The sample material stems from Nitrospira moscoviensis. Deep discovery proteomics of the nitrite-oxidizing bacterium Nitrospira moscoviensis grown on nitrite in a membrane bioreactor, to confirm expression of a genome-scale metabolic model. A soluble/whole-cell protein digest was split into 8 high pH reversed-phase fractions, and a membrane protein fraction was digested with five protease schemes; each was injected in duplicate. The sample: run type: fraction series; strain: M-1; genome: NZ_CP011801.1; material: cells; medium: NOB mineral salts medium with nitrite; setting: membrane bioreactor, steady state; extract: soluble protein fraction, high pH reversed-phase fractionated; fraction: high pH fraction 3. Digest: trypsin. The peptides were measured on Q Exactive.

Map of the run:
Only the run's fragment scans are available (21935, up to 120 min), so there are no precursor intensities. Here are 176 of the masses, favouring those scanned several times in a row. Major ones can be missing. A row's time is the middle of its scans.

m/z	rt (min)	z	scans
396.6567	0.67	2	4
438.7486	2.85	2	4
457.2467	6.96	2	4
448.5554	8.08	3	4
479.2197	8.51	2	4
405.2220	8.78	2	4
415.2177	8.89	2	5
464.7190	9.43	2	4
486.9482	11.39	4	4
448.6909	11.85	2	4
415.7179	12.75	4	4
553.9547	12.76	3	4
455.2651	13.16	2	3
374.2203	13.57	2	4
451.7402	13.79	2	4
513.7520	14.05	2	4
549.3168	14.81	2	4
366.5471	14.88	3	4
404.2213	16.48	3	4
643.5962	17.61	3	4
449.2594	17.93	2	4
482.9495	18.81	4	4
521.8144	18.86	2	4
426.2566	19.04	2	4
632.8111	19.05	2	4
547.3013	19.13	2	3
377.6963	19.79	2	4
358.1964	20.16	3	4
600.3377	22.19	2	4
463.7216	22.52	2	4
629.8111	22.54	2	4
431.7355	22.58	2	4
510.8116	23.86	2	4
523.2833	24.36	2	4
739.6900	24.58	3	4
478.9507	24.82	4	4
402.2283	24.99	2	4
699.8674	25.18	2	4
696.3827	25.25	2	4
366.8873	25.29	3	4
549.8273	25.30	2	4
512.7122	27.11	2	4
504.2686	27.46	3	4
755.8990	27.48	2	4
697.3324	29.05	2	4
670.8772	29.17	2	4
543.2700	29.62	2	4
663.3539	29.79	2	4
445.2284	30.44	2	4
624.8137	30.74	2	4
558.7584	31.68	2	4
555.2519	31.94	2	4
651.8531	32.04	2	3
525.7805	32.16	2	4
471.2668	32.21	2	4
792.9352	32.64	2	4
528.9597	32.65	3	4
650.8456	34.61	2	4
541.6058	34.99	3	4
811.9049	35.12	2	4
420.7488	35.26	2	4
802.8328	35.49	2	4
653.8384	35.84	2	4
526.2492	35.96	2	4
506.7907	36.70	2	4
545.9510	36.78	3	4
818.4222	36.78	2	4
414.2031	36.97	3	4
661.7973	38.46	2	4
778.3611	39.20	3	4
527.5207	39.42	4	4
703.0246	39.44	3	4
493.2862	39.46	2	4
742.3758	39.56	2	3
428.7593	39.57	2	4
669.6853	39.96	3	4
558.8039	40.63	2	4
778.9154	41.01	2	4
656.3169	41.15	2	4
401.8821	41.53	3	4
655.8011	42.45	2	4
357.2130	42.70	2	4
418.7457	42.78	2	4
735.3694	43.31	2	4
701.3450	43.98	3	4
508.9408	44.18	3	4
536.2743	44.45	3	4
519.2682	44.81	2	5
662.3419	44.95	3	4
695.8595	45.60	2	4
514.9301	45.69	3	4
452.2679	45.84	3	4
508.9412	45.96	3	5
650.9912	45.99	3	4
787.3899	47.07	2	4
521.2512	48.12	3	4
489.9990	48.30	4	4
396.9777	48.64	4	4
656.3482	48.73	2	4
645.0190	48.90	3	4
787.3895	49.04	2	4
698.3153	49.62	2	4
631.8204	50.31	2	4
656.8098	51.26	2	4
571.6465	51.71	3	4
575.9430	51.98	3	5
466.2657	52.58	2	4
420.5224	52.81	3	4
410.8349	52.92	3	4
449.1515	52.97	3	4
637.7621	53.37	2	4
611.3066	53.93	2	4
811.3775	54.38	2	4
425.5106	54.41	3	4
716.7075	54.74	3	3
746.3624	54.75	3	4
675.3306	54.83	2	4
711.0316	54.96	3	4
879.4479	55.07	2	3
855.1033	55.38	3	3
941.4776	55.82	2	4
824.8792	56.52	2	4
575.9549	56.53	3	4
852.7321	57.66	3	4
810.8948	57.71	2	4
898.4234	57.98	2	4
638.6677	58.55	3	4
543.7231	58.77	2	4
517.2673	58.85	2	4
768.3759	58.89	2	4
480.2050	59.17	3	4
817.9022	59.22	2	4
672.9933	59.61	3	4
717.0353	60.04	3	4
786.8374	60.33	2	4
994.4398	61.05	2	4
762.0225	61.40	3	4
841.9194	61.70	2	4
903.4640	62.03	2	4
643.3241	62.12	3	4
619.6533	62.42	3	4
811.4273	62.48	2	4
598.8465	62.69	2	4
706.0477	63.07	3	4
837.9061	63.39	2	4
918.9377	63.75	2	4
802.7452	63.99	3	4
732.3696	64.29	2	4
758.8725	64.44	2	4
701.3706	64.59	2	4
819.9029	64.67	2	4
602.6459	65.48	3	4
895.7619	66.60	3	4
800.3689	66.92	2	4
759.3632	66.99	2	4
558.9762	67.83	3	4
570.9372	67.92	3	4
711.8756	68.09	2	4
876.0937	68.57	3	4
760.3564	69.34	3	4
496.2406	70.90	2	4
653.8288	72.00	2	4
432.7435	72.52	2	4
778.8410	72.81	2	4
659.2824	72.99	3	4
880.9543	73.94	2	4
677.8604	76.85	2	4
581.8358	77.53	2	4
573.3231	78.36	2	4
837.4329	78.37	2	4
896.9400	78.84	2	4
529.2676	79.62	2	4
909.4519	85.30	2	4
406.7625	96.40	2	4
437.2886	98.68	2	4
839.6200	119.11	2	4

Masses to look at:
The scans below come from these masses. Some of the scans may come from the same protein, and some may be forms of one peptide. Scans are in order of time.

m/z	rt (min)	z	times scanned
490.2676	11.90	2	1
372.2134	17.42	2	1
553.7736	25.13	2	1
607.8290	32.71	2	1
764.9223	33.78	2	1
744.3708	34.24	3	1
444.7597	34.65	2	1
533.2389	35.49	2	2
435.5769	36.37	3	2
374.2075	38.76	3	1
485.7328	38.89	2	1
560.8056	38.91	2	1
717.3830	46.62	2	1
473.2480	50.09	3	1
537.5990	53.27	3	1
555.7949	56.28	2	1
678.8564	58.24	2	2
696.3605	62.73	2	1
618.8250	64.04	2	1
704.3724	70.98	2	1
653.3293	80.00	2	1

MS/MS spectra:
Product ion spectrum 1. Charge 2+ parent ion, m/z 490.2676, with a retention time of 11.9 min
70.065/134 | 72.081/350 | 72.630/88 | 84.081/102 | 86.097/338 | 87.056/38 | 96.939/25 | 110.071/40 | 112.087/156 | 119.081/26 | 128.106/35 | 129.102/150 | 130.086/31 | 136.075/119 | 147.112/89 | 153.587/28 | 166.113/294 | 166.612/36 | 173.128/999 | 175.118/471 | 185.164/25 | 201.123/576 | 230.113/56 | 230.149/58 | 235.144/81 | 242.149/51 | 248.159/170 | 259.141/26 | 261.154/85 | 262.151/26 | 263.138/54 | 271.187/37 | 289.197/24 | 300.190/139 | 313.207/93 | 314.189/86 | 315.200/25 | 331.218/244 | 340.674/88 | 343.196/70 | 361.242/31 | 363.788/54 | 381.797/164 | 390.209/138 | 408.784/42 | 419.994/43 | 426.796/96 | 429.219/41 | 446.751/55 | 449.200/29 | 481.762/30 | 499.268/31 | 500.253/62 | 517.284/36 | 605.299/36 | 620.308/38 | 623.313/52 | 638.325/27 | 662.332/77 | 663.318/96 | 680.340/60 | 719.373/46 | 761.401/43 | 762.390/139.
Top hit: SIVYADRR [0.99]
Matched peaks: 175.118 = y1+ +R | 331.218 = y2+ +R | 517.284 = y4+ +AD | 259.141 = y4++ | 680.340 = y5+ +Y | 340.674 = y5++ | 390.209 = y6++ +V | 446.751 = y7++ +I | 201.123 = b2+ +SI | 300.190 = b3+ +V | 313.207 = y2-H2O+ | 314.189 = y2-NH3+ | 429.219 = y3-NH3+ | 499.268 = y4-H2O+ | 500.253 = y4-NH3+ | 662.332 = y5-H2O+ | 663.318 = y5-NH3+ | 761.401 = y6-H2O+ | 762.390 = y6-NH3+ | 173.128 = a2+ | 235.144 = int(VY-CO) | 263.138 = int(VY) | 449.200 = int(VYAD) | 72.081 = V immonium | 86.097 = L/I immonium | 112.087 = R-NH3 immonium | 136.075 = Y immonium

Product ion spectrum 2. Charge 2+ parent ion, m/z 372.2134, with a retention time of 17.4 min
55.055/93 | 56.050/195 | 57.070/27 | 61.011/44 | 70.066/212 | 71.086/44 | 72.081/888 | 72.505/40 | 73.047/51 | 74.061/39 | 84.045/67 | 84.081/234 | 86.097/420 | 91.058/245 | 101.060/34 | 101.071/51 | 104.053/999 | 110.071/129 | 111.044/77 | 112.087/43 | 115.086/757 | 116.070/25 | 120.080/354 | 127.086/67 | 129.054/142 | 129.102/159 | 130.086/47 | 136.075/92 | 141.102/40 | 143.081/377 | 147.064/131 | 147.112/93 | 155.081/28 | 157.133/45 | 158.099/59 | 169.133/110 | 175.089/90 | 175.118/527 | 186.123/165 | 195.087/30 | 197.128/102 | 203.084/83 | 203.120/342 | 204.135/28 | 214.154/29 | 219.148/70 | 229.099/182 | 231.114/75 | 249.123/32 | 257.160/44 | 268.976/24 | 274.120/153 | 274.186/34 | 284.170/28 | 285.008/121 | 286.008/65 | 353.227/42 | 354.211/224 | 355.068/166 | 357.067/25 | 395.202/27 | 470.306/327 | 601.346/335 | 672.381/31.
Top hit: AAMVPVR [0.95]
Matched peaks: 175.118 = y1+ +R | 274.186 = y2+ +V | 470.306 = y4+ +VP | 601.346 = y5+ +M | 672.381 = y6+ +A | 143.081 = b2+ +AA | 274.120 = b3+ +M | 257.160 = y2-NH3+ | 353.227 = y3-H2O+ | 354.211 = y3-NH3+ | 115.086 = a2+ | 169.133 = int(VP-CO) | 175.089 = int(AM-CO) | 197.128 = int(VP) | 203.084 = int(AM) | 203.120 = int(MV-CO) | 231.114 = int(MV) | 70.066 = P immonium | 72.081 = V immonium | 104.053 = M immonium | 112.087 = R-NH3 immonium

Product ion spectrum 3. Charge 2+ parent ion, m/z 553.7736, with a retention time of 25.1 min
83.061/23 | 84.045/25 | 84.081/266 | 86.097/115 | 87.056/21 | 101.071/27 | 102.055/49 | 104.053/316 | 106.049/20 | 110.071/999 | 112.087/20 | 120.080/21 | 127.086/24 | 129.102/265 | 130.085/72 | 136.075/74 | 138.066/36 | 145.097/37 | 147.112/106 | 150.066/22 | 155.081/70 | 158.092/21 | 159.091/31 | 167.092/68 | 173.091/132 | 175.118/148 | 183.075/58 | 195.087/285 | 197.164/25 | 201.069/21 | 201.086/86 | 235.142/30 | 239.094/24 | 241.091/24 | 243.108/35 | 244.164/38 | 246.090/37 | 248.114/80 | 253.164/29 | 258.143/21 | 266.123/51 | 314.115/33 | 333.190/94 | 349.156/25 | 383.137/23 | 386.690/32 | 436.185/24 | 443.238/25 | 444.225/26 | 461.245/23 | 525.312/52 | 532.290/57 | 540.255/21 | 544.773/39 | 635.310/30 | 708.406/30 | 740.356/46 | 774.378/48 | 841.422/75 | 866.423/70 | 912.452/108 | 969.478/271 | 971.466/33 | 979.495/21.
Top hit: HGATSIMAYR [0.99]
Matched peaks: 175.118 = y1+ +R | 540.255 = y4+ +MAY | 841.422 = y7+ +TSI | 912.452 = y8+ +A | 969.478 = y9+ +G | 195.087 = b2+ +HG | 266.123 = b3+ +A | 158.092 = y1-NH3+ | 248.114 = b3-H2O+ | 349.156 = b4-H2O+ | 167.092 = a2+ | 145.097 = int(AT-CO) | 155.081 = int(AT-H2O) | 173.091 = int(AT) | 86.097 = L/I immonium | 104.053 = M immonium | 110.071 = H immonium | 112.087 = R-NH3 immonium | 136.075 = Y immonium

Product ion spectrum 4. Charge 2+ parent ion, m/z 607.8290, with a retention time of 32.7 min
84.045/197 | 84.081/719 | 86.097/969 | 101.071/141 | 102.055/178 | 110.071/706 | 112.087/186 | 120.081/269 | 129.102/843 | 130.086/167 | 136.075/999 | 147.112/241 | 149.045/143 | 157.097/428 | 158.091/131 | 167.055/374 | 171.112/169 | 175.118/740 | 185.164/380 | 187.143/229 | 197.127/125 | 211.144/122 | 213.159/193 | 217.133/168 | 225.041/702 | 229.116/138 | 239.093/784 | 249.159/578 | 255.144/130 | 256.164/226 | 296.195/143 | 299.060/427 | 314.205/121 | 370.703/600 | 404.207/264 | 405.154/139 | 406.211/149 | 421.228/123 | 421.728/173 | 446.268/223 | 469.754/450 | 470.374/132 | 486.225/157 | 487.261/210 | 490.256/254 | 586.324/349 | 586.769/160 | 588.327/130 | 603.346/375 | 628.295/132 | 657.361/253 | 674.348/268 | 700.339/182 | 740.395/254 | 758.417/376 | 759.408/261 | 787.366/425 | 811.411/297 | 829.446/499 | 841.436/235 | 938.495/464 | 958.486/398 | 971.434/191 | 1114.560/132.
Top hit: LYPTHLESVR [0.90]
Matched peaks: 175.118 = y1+ +R | 490.256 = y4+ +ESV | 603.346 = y5+ +L | 740.395 = y6+ +H | 370.703 = y6++ | 841.436 = y7+ +T | 421.228 = y7++ | 938.495 = y8+ +P | 469.754 = y8++ | 158.091 = y1-NH3+ | 586.324 = y5-NH3+ | 249.159 = a2+ | 84.045 = E-H2O immonium | 86.097 = L/I immonium | 102.055 = E immonium | 110.071 = H immonium | 112.087 = R-NH3 immonium | 136.075 = Y immonium
Likely co-fragmented peptide: VGVEATAVASGPR [z=2] - 157.097 = b2+ | 256.164 = b3+ | 487.261 = y5+ | 657.361 = y7+ | 829.446 = y9+ | 958.486 = y10+

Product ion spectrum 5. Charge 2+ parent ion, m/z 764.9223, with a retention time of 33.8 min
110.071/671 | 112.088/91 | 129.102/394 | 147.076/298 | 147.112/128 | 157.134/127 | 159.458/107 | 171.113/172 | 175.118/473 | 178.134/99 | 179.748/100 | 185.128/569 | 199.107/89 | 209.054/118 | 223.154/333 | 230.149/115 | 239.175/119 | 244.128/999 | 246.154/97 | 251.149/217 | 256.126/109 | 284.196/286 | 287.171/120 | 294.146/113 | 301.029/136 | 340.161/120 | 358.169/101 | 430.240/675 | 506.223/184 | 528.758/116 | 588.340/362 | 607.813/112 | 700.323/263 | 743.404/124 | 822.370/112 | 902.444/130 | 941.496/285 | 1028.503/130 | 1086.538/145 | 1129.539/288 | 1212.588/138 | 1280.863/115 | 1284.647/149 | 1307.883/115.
Top hit: IAVVTADRDTQIAR [0.90]
Matched peaks: 175.118 = y1+ +R | 246.154 = y2+ +A | 588.340 = y5+ +TQI | 430.240 = y7++ +RD | 185.128 = b2+ +IA | 284.196 = b3+ +V | 941.496 = b9+ | 1028.503 = y9-NH3+ | 1129.539 = y10-NH3+ | 157.134 = a2+ | 112.088 = R-NH3 immonium

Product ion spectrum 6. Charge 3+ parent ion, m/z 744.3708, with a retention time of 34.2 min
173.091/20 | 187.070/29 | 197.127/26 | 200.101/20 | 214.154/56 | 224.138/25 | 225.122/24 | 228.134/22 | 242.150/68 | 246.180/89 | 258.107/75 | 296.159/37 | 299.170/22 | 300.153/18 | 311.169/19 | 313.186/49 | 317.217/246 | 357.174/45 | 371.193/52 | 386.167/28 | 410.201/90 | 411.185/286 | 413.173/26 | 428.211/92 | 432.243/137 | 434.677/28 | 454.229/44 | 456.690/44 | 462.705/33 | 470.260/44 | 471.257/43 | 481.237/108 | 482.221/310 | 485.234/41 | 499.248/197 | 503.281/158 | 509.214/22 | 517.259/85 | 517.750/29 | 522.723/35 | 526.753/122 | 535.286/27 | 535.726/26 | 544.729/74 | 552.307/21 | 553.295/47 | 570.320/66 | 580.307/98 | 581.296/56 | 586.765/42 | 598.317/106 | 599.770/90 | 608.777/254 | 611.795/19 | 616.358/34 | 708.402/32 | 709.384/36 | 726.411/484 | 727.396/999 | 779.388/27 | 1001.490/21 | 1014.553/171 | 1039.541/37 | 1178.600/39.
Top hit: none found

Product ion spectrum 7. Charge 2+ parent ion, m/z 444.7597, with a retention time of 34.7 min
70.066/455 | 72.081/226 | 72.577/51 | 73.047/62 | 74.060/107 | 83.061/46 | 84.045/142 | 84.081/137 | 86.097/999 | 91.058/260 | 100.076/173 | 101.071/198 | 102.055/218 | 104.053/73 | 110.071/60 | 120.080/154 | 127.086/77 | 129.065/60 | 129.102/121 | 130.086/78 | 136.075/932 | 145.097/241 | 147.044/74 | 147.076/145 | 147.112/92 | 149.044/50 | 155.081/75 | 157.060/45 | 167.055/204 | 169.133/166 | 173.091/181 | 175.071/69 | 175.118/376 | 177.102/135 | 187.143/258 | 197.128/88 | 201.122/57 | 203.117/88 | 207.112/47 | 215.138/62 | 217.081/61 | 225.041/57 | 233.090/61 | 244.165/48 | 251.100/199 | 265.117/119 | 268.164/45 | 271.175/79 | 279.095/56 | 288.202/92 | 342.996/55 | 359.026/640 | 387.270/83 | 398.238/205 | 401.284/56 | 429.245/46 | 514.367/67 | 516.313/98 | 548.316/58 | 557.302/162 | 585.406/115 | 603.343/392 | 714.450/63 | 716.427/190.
Top hit: SSEALLLR [0.95]
Matched peaks: 175.118 = y1+ +R | 288.202 = y2+ +L | 401.284 = y3+ +L | 514.367 = y4+ +L | 585.406 = y5+ +A | 714.450 = y6+ +E | 175.071 = b2+ +SS | 271.175 = y2-NH3+ | 157.060 = b2-H2O+ | 147.076 = a2+ | 84.045 = E-H2O immonium | 86.097 = L/I immonium | 102.055 = E immonium
Likely co-fragmented peptide: ATLSEVIR [z=2] - 173.091 = b2+ | 387.270 = y3+ | 516.313 = y4+ | 603.343 = y5+ | 716.427 = y6+

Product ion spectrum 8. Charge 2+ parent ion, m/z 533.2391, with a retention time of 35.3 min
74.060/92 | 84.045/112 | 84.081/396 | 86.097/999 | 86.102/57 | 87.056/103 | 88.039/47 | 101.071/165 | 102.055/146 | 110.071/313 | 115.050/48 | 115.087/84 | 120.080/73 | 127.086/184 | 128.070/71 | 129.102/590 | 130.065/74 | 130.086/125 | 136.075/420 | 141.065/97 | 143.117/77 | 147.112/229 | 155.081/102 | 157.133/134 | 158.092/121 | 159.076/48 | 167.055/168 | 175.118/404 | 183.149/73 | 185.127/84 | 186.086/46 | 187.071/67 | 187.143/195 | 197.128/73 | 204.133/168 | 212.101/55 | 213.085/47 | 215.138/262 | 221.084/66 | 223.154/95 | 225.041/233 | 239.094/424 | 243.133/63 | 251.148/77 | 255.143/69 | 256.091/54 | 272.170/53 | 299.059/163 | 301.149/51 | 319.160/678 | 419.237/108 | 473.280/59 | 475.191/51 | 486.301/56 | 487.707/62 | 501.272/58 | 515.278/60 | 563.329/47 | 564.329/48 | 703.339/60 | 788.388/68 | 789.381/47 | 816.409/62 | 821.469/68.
Top hit: GPGTNWYDR [0.80]
Matched peaks: 175.118 = y1+ +R | 155.081 = b2+ +GP | 212.101 = b3+ +G | 158.092 = y1-NH3+ | 127.086 = a2+ | 74.060 = T immonium | 87.056 = N immonium | 88.039 = D immonium | 136.075 = Y immonium

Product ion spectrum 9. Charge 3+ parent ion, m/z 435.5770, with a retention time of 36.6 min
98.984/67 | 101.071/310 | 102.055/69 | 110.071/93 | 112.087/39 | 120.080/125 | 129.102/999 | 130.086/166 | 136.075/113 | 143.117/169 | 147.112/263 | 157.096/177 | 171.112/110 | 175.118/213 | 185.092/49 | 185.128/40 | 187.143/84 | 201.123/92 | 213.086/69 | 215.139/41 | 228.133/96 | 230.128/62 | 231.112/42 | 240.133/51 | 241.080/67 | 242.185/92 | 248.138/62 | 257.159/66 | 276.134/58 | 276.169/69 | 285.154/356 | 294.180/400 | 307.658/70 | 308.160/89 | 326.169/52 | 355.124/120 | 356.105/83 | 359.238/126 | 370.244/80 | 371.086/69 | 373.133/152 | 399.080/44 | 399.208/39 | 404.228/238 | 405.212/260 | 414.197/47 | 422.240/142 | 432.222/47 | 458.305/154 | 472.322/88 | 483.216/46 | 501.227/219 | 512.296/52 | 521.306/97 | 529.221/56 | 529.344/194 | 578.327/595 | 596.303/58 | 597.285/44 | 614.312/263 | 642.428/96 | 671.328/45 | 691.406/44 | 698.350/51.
Top hit: IKQEDIGVQFK [0.99]
Matched peaks: 147.112 = y1+ +K | 294.180 = y2+ +F | 422.240 = y3+ +Q | 521.306 = y4+ +V | 578.327 = y5+ +G | 691.406 = y6+ +I | 242.185 = b2+ +IK | 370.244 = b3+ +Q | 614.312 = b5+ +ED | 307.658 = b5++ | 129.102 = y1-H2O+ | 130.086 = y1-NH3+ | 276.169 = y2-H2O+ | 404.228 = y3-H2O+ | 405.212 = y3-NH3+ | 596.303 = b5-H2O+ | 597.285 = b5-NH3+ | 285.154 = int(GVQ) | 355.124 = int(QED-H2O) | 373.133 = int(QED) | 432.222 = int(GVQF) | 501.227 = int(KQED) | 101.071 = Q immonium | 102.055 = E immonium | 120.080 = F immonium

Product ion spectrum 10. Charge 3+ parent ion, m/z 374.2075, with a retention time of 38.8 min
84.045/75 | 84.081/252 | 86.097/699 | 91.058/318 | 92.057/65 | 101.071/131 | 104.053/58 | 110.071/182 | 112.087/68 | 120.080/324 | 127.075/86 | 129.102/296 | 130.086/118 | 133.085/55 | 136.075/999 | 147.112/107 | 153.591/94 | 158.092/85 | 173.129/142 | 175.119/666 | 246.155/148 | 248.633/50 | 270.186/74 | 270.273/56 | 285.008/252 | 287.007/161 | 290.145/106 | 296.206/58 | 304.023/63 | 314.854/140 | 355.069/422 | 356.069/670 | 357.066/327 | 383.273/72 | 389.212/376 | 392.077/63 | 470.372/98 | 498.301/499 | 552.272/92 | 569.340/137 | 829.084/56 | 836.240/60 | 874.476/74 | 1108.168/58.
Top hit: RLLDAYVDR [0.99]
Matched peaks: 175.119 = y1+ +R | 290.145 = y2+ +D | 389.212 = y3+ +V | 552.272 = y4+ +Y | 270.186 = b2+ +RL | 383.273 = b3+ +L | 498.301 = b4+ +D | 569.340 = b5+ +A | 158.092 = y1-NH3+ | 86.097 = L/I immonium | 112.087 = R-NH3 immonium | 136.075 = Y immonium

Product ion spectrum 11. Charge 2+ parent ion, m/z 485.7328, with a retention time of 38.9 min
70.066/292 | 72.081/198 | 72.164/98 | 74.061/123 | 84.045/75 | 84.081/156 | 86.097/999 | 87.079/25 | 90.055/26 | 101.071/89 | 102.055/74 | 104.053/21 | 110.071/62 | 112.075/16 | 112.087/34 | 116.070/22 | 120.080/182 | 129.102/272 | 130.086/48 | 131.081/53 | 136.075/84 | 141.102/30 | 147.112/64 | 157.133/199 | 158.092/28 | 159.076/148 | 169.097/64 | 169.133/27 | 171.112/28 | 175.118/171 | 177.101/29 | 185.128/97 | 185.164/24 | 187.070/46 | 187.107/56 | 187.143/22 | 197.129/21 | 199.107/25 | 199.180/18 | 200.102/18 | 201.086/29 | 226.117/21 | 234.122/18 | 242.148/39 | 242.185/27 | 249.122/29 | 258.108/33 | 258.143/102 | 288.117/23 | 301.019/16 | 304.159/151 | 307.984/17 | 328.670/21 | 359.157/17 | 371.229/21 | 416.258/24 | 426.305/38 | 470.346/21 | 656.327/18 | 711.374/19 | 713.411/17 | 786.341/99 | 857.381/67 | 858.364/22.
Top hit: LAGFYDER [0.95]
Matched peaks: 175.118 = y1+ +R | 304.159 = y2+ +E | 786.341 = y6+ | 857.381 = y7+ +A | 185.128 = b2+ +LA | 242.148 = b3+ +G | 158.092 = y1-NH3+ | 157.133 = a2+ | 84.045 = E-H2O immonium | 86.097 = L/I immonium | 102.055 = E immonium | 112.087 = R-NH3 immonium | 120.080 = F immonium | 136.075 = Y immonium

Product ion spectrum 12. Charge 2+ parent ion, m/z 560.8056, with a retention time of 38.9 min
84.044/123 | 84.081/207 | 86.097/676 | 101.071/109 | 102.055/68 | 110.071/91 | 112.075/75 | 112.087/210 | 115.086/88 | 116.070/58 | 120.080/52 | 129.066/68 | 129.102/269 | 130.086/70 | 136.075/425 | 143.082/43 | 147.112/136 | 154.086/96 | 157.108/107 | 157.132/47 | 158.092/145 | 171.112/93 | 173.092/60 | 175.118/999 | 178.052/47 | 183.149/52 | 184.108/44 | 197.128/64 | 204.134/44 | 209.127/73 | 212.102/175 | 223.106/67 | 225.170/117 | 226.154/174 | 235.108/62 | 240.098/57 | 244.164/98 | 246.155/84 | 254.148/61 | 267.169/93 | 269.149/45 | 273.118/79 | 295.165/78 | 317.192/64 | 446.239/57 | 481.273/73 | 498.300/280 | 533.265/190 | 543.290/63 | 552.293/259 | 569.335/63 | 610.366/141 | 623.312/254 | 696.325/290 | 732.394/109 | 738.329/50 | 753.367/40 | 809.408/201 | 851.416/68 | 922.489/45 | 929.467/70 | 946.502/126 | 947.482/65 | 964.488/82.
Same neutral mass as scan 10, at another charge and at about the same time. The peaks in common include that scan's b4+, b5+ and y1+.
Top hit: RLLDAYVDR [0.99]
Matched peaks: 175.118 = y1+ +R | 623.312 = y5+ | 738.329 = y6+ +D | 851.416 = y7+ +L | 964.488 = y8+ +L | 498.300 = b4+ | 569.335 = b5+ +A | 732.394 = b6+ +Y | 946.502 = b8+ +VD | 157.108 = y1-H2O+ | 158.092 = y1-NH3+ | 273.118 = y2-NH3+ | 947.482 = y8-NH3+ | 481.273 = b4-NH3+ | 929.467 = b8-NH3+ | 552.293 = precursor-NH3++ | 235.108 = int(AY) | 86.097 = L/I immonium | 112.087 = R-NH3 immonium | 136.075 = Y immonium

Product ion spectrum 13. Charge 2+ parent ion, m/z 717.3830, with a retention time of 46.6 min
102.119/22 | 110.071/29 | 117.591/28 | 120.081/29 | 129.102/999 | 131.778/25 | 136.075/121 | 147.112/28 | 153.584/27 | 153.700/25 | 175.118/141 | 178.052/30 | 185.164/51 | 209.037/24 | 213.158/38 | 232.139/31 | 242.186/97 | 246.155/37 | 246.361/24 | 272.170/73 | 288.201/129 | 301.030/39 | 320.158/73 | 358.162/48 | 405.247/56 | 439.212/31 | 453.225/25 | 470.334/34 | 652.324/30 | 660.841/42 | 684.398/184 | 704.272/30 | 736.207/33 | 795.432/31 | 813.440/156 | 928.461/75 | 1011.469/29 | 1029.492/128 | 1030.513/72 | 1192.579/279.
Top hit: IKYTDEPLGEIR [0.99]
Matched peaks: 175.118 = y1+ +R | 288.201 = y2+ +I | 684.398 = y6+ | 813.440 = y7+ +E | 928.461 = y8+ +D | 1192.579 = y10+ +YT | 660.841 = y11++ +K | 242.186 = b2+ +IK | 405.247 = b3+ +Y | 795.432 = y7-H2O+ | 652.324 = y11-NH3++ | 136.075 = Y immonium

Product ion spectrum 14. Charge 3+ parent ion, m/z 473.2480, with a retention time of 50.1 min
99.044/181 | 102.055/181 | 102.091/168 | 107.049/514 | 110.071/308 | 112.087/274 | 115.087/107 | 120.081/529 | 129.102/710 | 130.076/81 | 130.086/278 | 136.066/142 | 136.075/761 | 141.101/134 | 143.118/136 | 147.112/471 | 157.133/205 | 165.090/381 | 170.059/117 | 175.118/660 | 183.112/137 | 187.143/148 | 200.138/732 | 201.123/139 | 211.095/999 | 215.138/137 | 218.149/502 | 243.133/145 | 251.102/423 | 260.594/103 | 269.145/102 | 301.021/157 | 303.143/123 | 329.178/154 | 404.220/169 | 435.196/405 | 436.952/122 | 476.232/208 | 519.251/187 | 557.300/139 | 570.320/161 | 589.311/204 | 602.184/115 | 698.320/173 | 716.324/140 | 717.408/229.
Top hit: DYRPPSLLEEAK [0.99]
Matched peaks: 147.112 = y1+ +K | 218.149 = y2+ +A | 476.232 = y4+ +EE | 589.311 = y5+ +L | 570.320 = y10++ | 435.196 = b3+ +DYR | 716.324 = b6+ +PPS | 129.102 = y1-H2O+ | 130.086 = y1-NH3+ | 200.138 = y2-H2O+ | 201.123 = y2-NH3+ | 329.178 = y3-H2O+ | 165.090 = y3-H2O++ | 698.320 = b6-H2O+ | 251.102 = a2+ | 102.055 = E immonium | 112.087 = R-NH3 immonium | 136.075 = Y immonium

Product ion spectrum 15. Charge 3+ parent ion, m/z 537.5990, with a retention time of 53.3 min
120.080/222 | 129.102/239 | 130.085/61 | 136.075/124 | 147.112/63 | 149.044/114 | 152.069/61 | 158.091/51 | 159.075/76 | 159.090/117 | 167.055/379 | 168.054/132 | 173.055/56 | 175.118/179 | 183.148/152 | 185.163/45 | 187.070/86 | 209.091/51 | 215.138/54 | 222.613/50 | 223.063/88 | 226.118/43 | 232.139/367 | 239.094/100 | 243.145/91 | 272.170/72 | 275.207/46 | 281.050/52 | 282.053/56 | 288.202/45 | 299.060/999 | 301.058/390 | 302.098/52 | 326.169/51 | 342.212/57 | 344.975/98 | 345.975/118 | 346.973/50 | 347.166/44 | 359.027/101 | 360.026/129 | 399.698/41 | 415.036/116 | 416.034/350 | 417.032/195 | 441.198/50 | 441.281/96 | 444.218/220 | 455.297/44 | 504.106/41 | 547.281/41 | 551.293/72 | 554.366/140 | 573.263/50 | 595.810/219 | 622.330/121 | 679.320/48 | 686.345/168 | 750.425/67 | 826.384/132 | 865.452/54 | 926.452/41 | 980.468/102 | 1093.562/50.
Top hit: DALQHNFVLEPDGR [0.99]
Matched peaks: 175.118 = y1+ +R | 232.139 = y2+ +G | 347.166 = y3+ +D | 444.218 = y4+ +P | 222.613 = y4++ | 573.263 = y5+ +E | 686.345 = y6+ +L | 187.070 = b2+ +DA | 679.320 = b6+ | 826.384 = b7+ +F | 158.091 = y1-NH3+ | 159.075 = a2+ | 120.080 = F immonium

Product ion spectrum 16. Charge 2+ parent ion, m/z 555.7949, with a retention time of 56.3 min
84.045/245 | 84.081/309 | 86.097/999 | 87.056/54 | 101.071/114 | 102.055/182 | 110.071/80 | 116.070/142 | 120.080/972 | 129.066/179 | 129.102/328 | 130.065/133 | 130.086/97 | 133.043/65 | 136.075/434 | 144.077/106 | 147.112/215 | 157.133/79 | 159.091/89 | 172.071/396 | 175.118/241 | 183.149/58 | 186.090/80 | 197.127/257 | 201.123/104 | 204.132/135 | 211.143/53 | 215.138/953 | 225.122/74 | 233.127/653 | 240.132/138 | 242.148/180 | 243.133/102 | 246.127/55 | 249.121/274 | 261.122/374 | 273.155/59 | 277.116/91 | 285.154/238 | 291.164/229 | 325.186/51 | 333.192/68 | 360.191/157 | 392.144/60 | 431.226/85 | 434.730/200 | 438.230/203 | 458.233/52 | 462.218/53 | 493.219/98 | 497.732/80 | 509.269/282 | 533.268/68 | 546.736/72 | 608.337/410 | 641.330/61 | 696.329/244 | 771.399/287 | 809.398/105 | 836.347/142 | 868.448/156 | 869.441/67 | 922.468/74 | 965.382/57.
Top hit: EIPYVAFSGK [0.99]
Matched peaks: 147.112 = y1+ +K | 204.132 = y2+ +G | 291.164 = y3+ +S | 438.230 = y4+ +F | 509.269 = y5+ +A | 608.337 = y6+ +V | 771.399 = y7+ +Y | 868.448 = y8+ +P | 434.730 = y8++ | 243.133 = b2+ +EI | 129.102 = y1-H2O+ | 130.086 = y1-NH3+ | 273.155 = y3-H2O+ | 225.122 = b2-H2O+ | 102.055 = a1+ | 215.138 = a2+ | 183.149 = int(IP-CO) | 211.143 = int(IP) | 233.127 = int(PY-CO) | 261.122 = int(PY) | 360.191 = int(PYV) | 431.226 = int(PYVA) | 84.045 = E-H2O immonium | 84.081 = K-NH3 immonium | 86.097 = L/I immonium | 120.080 = F immonium | 136.075 = Y immonium

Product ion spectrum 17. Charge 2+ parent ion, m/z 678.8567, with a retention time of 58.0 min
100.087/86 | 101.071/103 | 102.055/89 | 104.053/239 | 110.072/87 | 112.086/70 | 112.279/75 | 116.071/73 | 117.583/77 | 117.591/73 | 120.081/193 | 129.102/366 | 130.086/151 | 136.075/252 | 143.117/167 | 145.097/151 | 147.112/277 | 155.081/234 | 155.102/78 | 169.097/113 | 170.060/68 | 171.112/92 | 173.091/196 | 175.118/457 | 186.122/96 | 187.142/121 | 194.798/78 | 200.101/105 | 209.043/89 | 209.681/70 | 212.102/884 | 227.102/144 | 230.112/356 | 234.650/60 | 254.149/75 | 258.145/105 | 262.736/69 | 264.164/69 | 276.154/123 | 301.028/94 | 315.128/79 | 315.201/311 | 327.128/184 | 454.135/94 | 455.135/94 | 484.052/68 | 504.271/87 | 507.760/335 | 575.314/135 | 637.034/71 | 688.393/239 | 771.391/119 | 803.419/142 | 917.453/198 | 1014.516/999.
Top hit: ATGLPGGDISALER [0.99]
Matched peaks: 175.118 = y1+ +R | 575.314 = y5+ | 688.393 = y6+ +I | 803.419 = y7+ +D | 917.453 = y9+ +GG | 1014.516 = y10+ +P | 507.760 = y10++ | 173.091 = b2+ +AT | 230.112 = b3+ +G | 155.081 = b2-H2O+ | 212.102 = b3-H2O+ | 145.097 = a2+ | 143.117 = int(GL-CO) | 171.112 = int(GL) | 327.128 = int(PGGD) | 102.055 = E immonium | 112.086 = R-NH3 immonium

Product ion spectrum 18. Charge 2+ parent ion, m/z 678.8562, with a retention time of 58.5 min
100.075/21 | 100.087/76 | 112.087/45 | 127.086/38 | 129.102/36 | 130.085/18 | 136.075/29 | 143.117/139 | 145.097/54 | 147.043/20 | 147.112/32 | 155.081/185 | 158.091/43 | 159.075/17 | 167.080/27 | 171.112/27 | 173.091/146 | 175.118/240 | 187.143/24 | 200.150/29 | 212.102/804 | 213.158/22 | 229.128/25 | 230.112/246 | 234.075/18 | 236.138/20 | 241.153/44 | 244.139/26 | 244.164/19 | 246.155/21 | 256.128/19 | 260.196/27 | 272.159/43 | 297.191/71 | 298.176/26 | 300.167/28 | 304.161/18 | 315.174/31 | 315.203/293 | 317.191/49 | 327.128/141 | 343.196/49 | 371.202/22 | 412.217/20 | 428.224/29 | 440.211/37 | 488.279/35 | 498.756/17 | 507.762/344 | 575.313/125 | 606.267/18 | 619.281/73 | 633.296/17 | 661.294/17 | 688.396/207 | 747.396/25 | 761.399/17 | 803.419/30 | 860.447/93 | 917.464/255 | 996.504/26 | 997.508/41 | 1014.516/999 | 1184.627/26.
Same precursor as scan 17 and at about the same time. Shared peaks include that scan's b3+, y1+, y5+, y6+, y7+, y9+, y10+ and y10++.
Top hit: ATGLPGGDISALER [0.99]
Matched peaks: 175.118 = y1+ +R | 304.161 = y2+ +E | 488.279 = y4+ +AL | 575.313 = y5+ +S | 688.396 = y6+ +I | 803.419 = y7+ +D | 860.447 = y8+ +G | 917.464 = y9+ +G | 1014.516 = y10+ +P | 507.762 = y10++ | 1184.627 = y12+ +GL | 173.091 = b2+ +AT | 230.112 = b3+ +G | 343.196 = b4+ +L | 158.091 = y1-NH3+ | 996.504 = y10-H2O+ | 498.756 = y10-H2O++ | 155.081 = b2-H2O+ | 212.102 = b3-H2O+ | 145.097 = a2+ | 315.203 = a4+ | 143.117 = int(GL-CO) | 159.075 = int(TG) | 171.112 = int(GL) | 272.159 = int(TGL) | 327.128 = int(PGGD) | 440.211 = int(PGGDI) | 112.087 = R-NH3 immonium

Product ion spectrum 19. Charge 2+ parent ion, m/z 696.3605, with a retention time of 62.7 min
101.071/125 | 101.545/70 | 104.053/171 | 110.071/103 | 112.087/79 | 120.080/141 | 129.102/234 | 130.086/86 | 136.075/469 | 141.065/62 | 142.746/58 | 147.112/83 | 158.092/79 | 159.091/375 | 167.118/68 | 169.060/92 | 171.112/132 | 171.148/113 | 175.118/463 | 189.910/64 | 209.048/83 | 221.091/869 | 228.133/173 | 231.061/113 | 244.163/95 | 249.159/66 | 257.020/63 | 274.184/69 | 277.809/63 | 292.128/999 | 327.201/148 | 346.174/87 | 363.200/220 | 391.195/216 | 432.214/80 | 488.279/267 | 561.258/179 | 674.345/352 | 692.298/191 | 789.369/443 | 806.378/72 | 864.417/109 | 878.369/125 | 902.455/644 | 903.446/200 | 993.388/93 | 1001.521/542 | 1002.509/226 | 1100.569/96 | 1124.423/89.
Top hit: YGAVVIDADELAR [0.99]
Matched peaks: 175.118 = y1+ +R | 488.279 = y4+ +ELA | 674.345 = y6+ +AD | 789.369 = y7+ +D | 902.455 = y8+ +I | 1001.521 = y9+ +V | 221.091 = b2+ +YG | 292.128 = b3+ +A | 391.195 = b4+ +V | 158.092 = y1-NH3+ | 363.200 = a4+ | 171.112 = int(AV) | 228.133 = int(GAV) | 327.201 = int(GAVV) | 112.087 = R-NH3 immonium | 136.075 = Y immonium

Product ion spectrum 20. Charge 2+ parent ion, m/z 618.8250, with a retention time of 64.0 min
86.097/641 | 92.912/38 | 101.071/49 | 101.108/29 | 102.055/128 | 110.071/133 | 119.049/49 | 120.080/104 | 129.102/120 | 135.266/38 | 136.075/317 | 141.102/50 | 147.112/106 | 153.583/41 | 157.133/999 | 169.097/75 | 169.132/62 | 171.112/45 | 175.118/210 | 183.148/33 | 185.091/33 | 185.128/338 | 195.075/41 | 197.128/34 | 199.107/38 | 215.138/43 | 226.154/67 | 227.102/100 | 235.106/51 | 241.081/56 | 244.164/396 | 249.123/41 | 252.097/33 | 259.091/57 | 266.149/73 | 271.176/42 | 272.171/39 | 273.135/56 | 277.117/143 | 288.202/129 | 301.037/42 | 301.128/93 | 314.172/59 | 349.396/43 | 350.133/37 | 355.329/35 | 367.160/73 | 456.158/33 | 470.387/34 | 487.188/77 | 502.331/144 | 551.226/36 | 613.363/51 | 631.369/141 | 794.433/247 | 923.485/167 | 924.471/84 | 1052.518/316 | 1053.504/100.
Top hit: AIEEYETLLR [0.99]
Matched peaks: 175.118 = y1+ +R | 288.202 = y2+ +L | 502.331 = y4+ +TL | 631.369 = y5+ +E | 794.433 = y6+ +Y | 923.485 = y7+ +E | 1052.518 = y8+ +E | 185.128 = b2+ +AI | 314.172 = b3+ +E | 271.176 = y2-NH3+ | 613.363 = y5-H2O+ | 157.133 = a2+ | 197.128 = int(TL-H2O) | 215.138 = int(TL) | 241.081 = int(EE-H2O) | 259.091 = int(EE) | 86.097 = L/I immonium | 102.055 = E immonium | 136.075 = Y immonium

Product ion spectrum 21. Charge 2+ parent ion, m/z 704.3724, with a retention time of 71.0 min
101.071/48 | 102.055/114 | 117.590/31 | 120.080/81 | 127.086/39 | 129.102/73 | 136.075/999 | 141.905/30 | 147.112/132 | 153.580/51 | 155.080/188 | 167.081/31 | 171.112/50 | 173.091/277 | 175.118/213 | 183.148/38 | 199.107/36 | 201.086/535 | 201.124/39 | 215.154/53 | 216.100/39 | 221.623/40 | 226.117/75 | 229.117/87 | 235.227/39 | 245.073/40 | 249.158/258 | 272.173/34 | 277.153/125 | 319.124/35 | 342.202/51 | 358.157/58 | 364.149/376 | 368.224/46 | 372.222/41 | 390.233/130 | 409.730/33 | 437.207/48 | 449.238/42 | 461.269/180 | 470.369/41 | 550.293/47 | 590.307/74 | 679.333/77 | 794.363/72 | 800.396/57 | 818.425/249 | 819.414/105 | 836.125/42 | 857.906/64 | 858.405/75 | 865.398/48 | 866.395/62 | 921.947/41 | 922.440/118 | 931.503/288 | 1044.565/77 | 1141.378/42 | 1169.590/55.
Top hit: AEYLLDLEAGSVK [0.99]
Matched peaks: 147.112 = y1+ +K | 390.233 = y4+ +GSV | 461.269 = y5+ +A | 931.503 = y9+ | 201.086 = b2+ +AE | 364.149 = b3+ +Y | 818.425 = b7+ | 129.102 = y1-H2O+ | 372.222 = y4-H2O+ | 173.091 = a2+ | 201.124 = int(LD-CO) | 229.117 = int(LD) | 249.158 = int(YL-CO) | 277.153 = int(YL) | 342.202 = int(LLD) | 358.157 = int(DLE) | 102.055 = E immonium | 136.075 = Y immonium
Likely co-fragmented peptide: LGPGAPREPIQEADEIFDR [z=3] - 171.112 = b2+ | 175.118 = y1+ | 550.293 = y4+ | 679.333 = y5+ | 794.363 = y6+ | 865.398 = y7+

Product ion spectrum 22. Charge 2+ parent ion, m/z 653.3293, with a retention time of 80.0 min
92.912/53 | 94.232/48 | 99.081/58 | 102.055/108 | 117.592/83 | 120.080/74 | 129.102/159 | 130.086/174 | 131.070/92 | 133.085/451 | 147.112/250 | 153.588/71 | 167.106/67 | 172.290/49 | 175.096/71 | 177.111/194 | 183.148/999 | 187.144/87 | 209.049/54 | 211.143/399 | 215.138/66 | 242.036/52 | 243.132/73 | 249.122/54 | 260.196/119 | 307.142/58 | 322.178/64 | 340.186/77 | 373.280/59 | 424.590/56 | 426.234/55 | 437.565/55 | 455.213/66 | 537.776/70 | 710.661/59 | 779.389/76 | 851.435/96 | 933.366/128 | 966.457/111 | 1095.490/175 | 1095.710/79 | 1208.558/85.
Top hit: PLEDEFSDILK [0.99]
Matched peaks: 147.112 = y1+ +K | 260.196 = y2+ +L | 373.280 = y3+ +I | 851.435 = y7+ | 426.234 = y7++ | 211.143 = b2+ +PL | 340.186 = b3+ +E | 455.213 = b4+ +D | 933.366 = b8+ | 129.102 = y1-H2O+ | 130.086 = y1-NH3+ | 322.178 = b3-H2O+ | 183.148 = a2+ | 215.138 = int(LE-CO) | 243.132 = int(LE) | 102.055 = E immonium | 120.080 = F immonium

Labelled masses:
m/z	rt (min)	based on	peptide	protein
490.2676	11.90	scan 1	SIVYADRR	cpsB
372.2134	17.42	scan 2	AAMVPVR	cpsB
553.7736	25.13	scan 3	HGATSIMAYR	gltX
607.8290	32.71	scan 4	LYPTHLESVR	Putative Hydrolase with N-terminal DNA-binding domain (A0A0K2GJ50)
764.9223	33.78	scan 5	IAVVTADRDTQIAR	coaE
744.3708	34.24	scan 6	unknown	-
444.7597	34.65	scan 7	SSEALLLR	Uncharacterized protein (A0A0K2GJV5)
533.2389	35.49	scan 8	GPGTNWYDR (uncertain)	T6SS Phospholipase effector Tle1-like catalytic domain-containing protein (A0A0K2GA44), if the peptide is right
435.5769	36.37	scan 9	IKQEDIGVQFK	Putative Quinol-cytochrome c reductase, FeS subunit, modulated with PRC-barrel (Modular protein) (A0A0K2G8A8)
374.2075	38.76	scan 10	RLLDAYVDR	CopG family transcriptional regulator (A0A0K2GH82)
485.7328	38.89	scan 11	LAGFYDER	Uncharacterized protein (A0A0K2GJV5)
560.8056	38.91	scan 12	RLLDAYVDR	CopG family transcriptional regulator (A0A0K2GH82)
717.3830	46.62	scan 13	IKYTDEPLGEIR	CopG family transcriptional regulator (A0A0K2GH82)
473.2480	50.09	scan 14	DYRPPSLLEEAK	T6SS Phospholipase effector Tle1-like catalytic domain-containing protein (A0A0K2GA44)
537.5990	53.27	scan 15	DALQHNFVLEPDGR	cpsB
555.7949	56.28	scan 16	EIPYVAFSGK	Putative Quinol-cytochrome c reductase, FeS subunit, modulated with PRC-barrel (Modular protein) (A0A0K2G8A8)
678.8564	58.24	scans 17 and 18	ATGLPGGDISALER	Putative Hydrolase with N-terminal DNA-binding domain (A0A0K2GJ50)
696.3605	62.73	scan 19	YGAVVIDADELAR	coaE
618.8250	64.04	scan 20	AIEEYETLLR	Uncharacterized protein (A0A0K2GJV5)
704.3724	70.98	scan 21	AEYLLDLEAGSVK	hscB
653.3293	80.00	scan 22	PLEDEFSDILK	Putative Hydrolase with N-terminal DNA-binding domain (A0A0K2GJ50)

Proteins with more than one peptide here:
- Scans 1, 2 and 15: 3 peptides of mannose-1-phosphate guanylyltransferase (cpsB, A0A0K2GG84). These scans cover residues 122-135, 313-319 and 356-363 of its 525 residues.
- Scans 4, 17, 18 and 22: 3 peptides of Putative Hydrolase with N-terminal DNA-binding domain (NITMOv2_4601, A0A0K2GJ50). These scans cover residues 2-12, 28-41 and 236-245 of its 280 residues.
- Scans 5 and 19: 2 peptides of Dephospho-CoA kinase (coaE, A0A0K2G924). These scans cover residues 24-36 and 130-143 of its 199 residues.
- Scans 7, 11 and 20: 3 peptides of Uncharacterized protein (NITMOv2_4765, A0A0K2GJV5). These scans cover residues 238-245, 370-377 and 662-671 of its 796 residues.
- Scans 9 and 16: 2 peptides of Putative Quinol-cytochrome c reductase, FeS subunit, modulated with PRC-barrel (Modular protein) (NITMOv2_0734, A0A0K2G8A8). These scans cover residues 164-174 and 228-237 of its 312 residues.
- Scans 10, 12 and 13: 2 peptides of CopG family transcriptional regulator (NITMOv2_3938, A0A0K2GH82). These scans cover residues 5-16 and 66-74 of its 93 residues.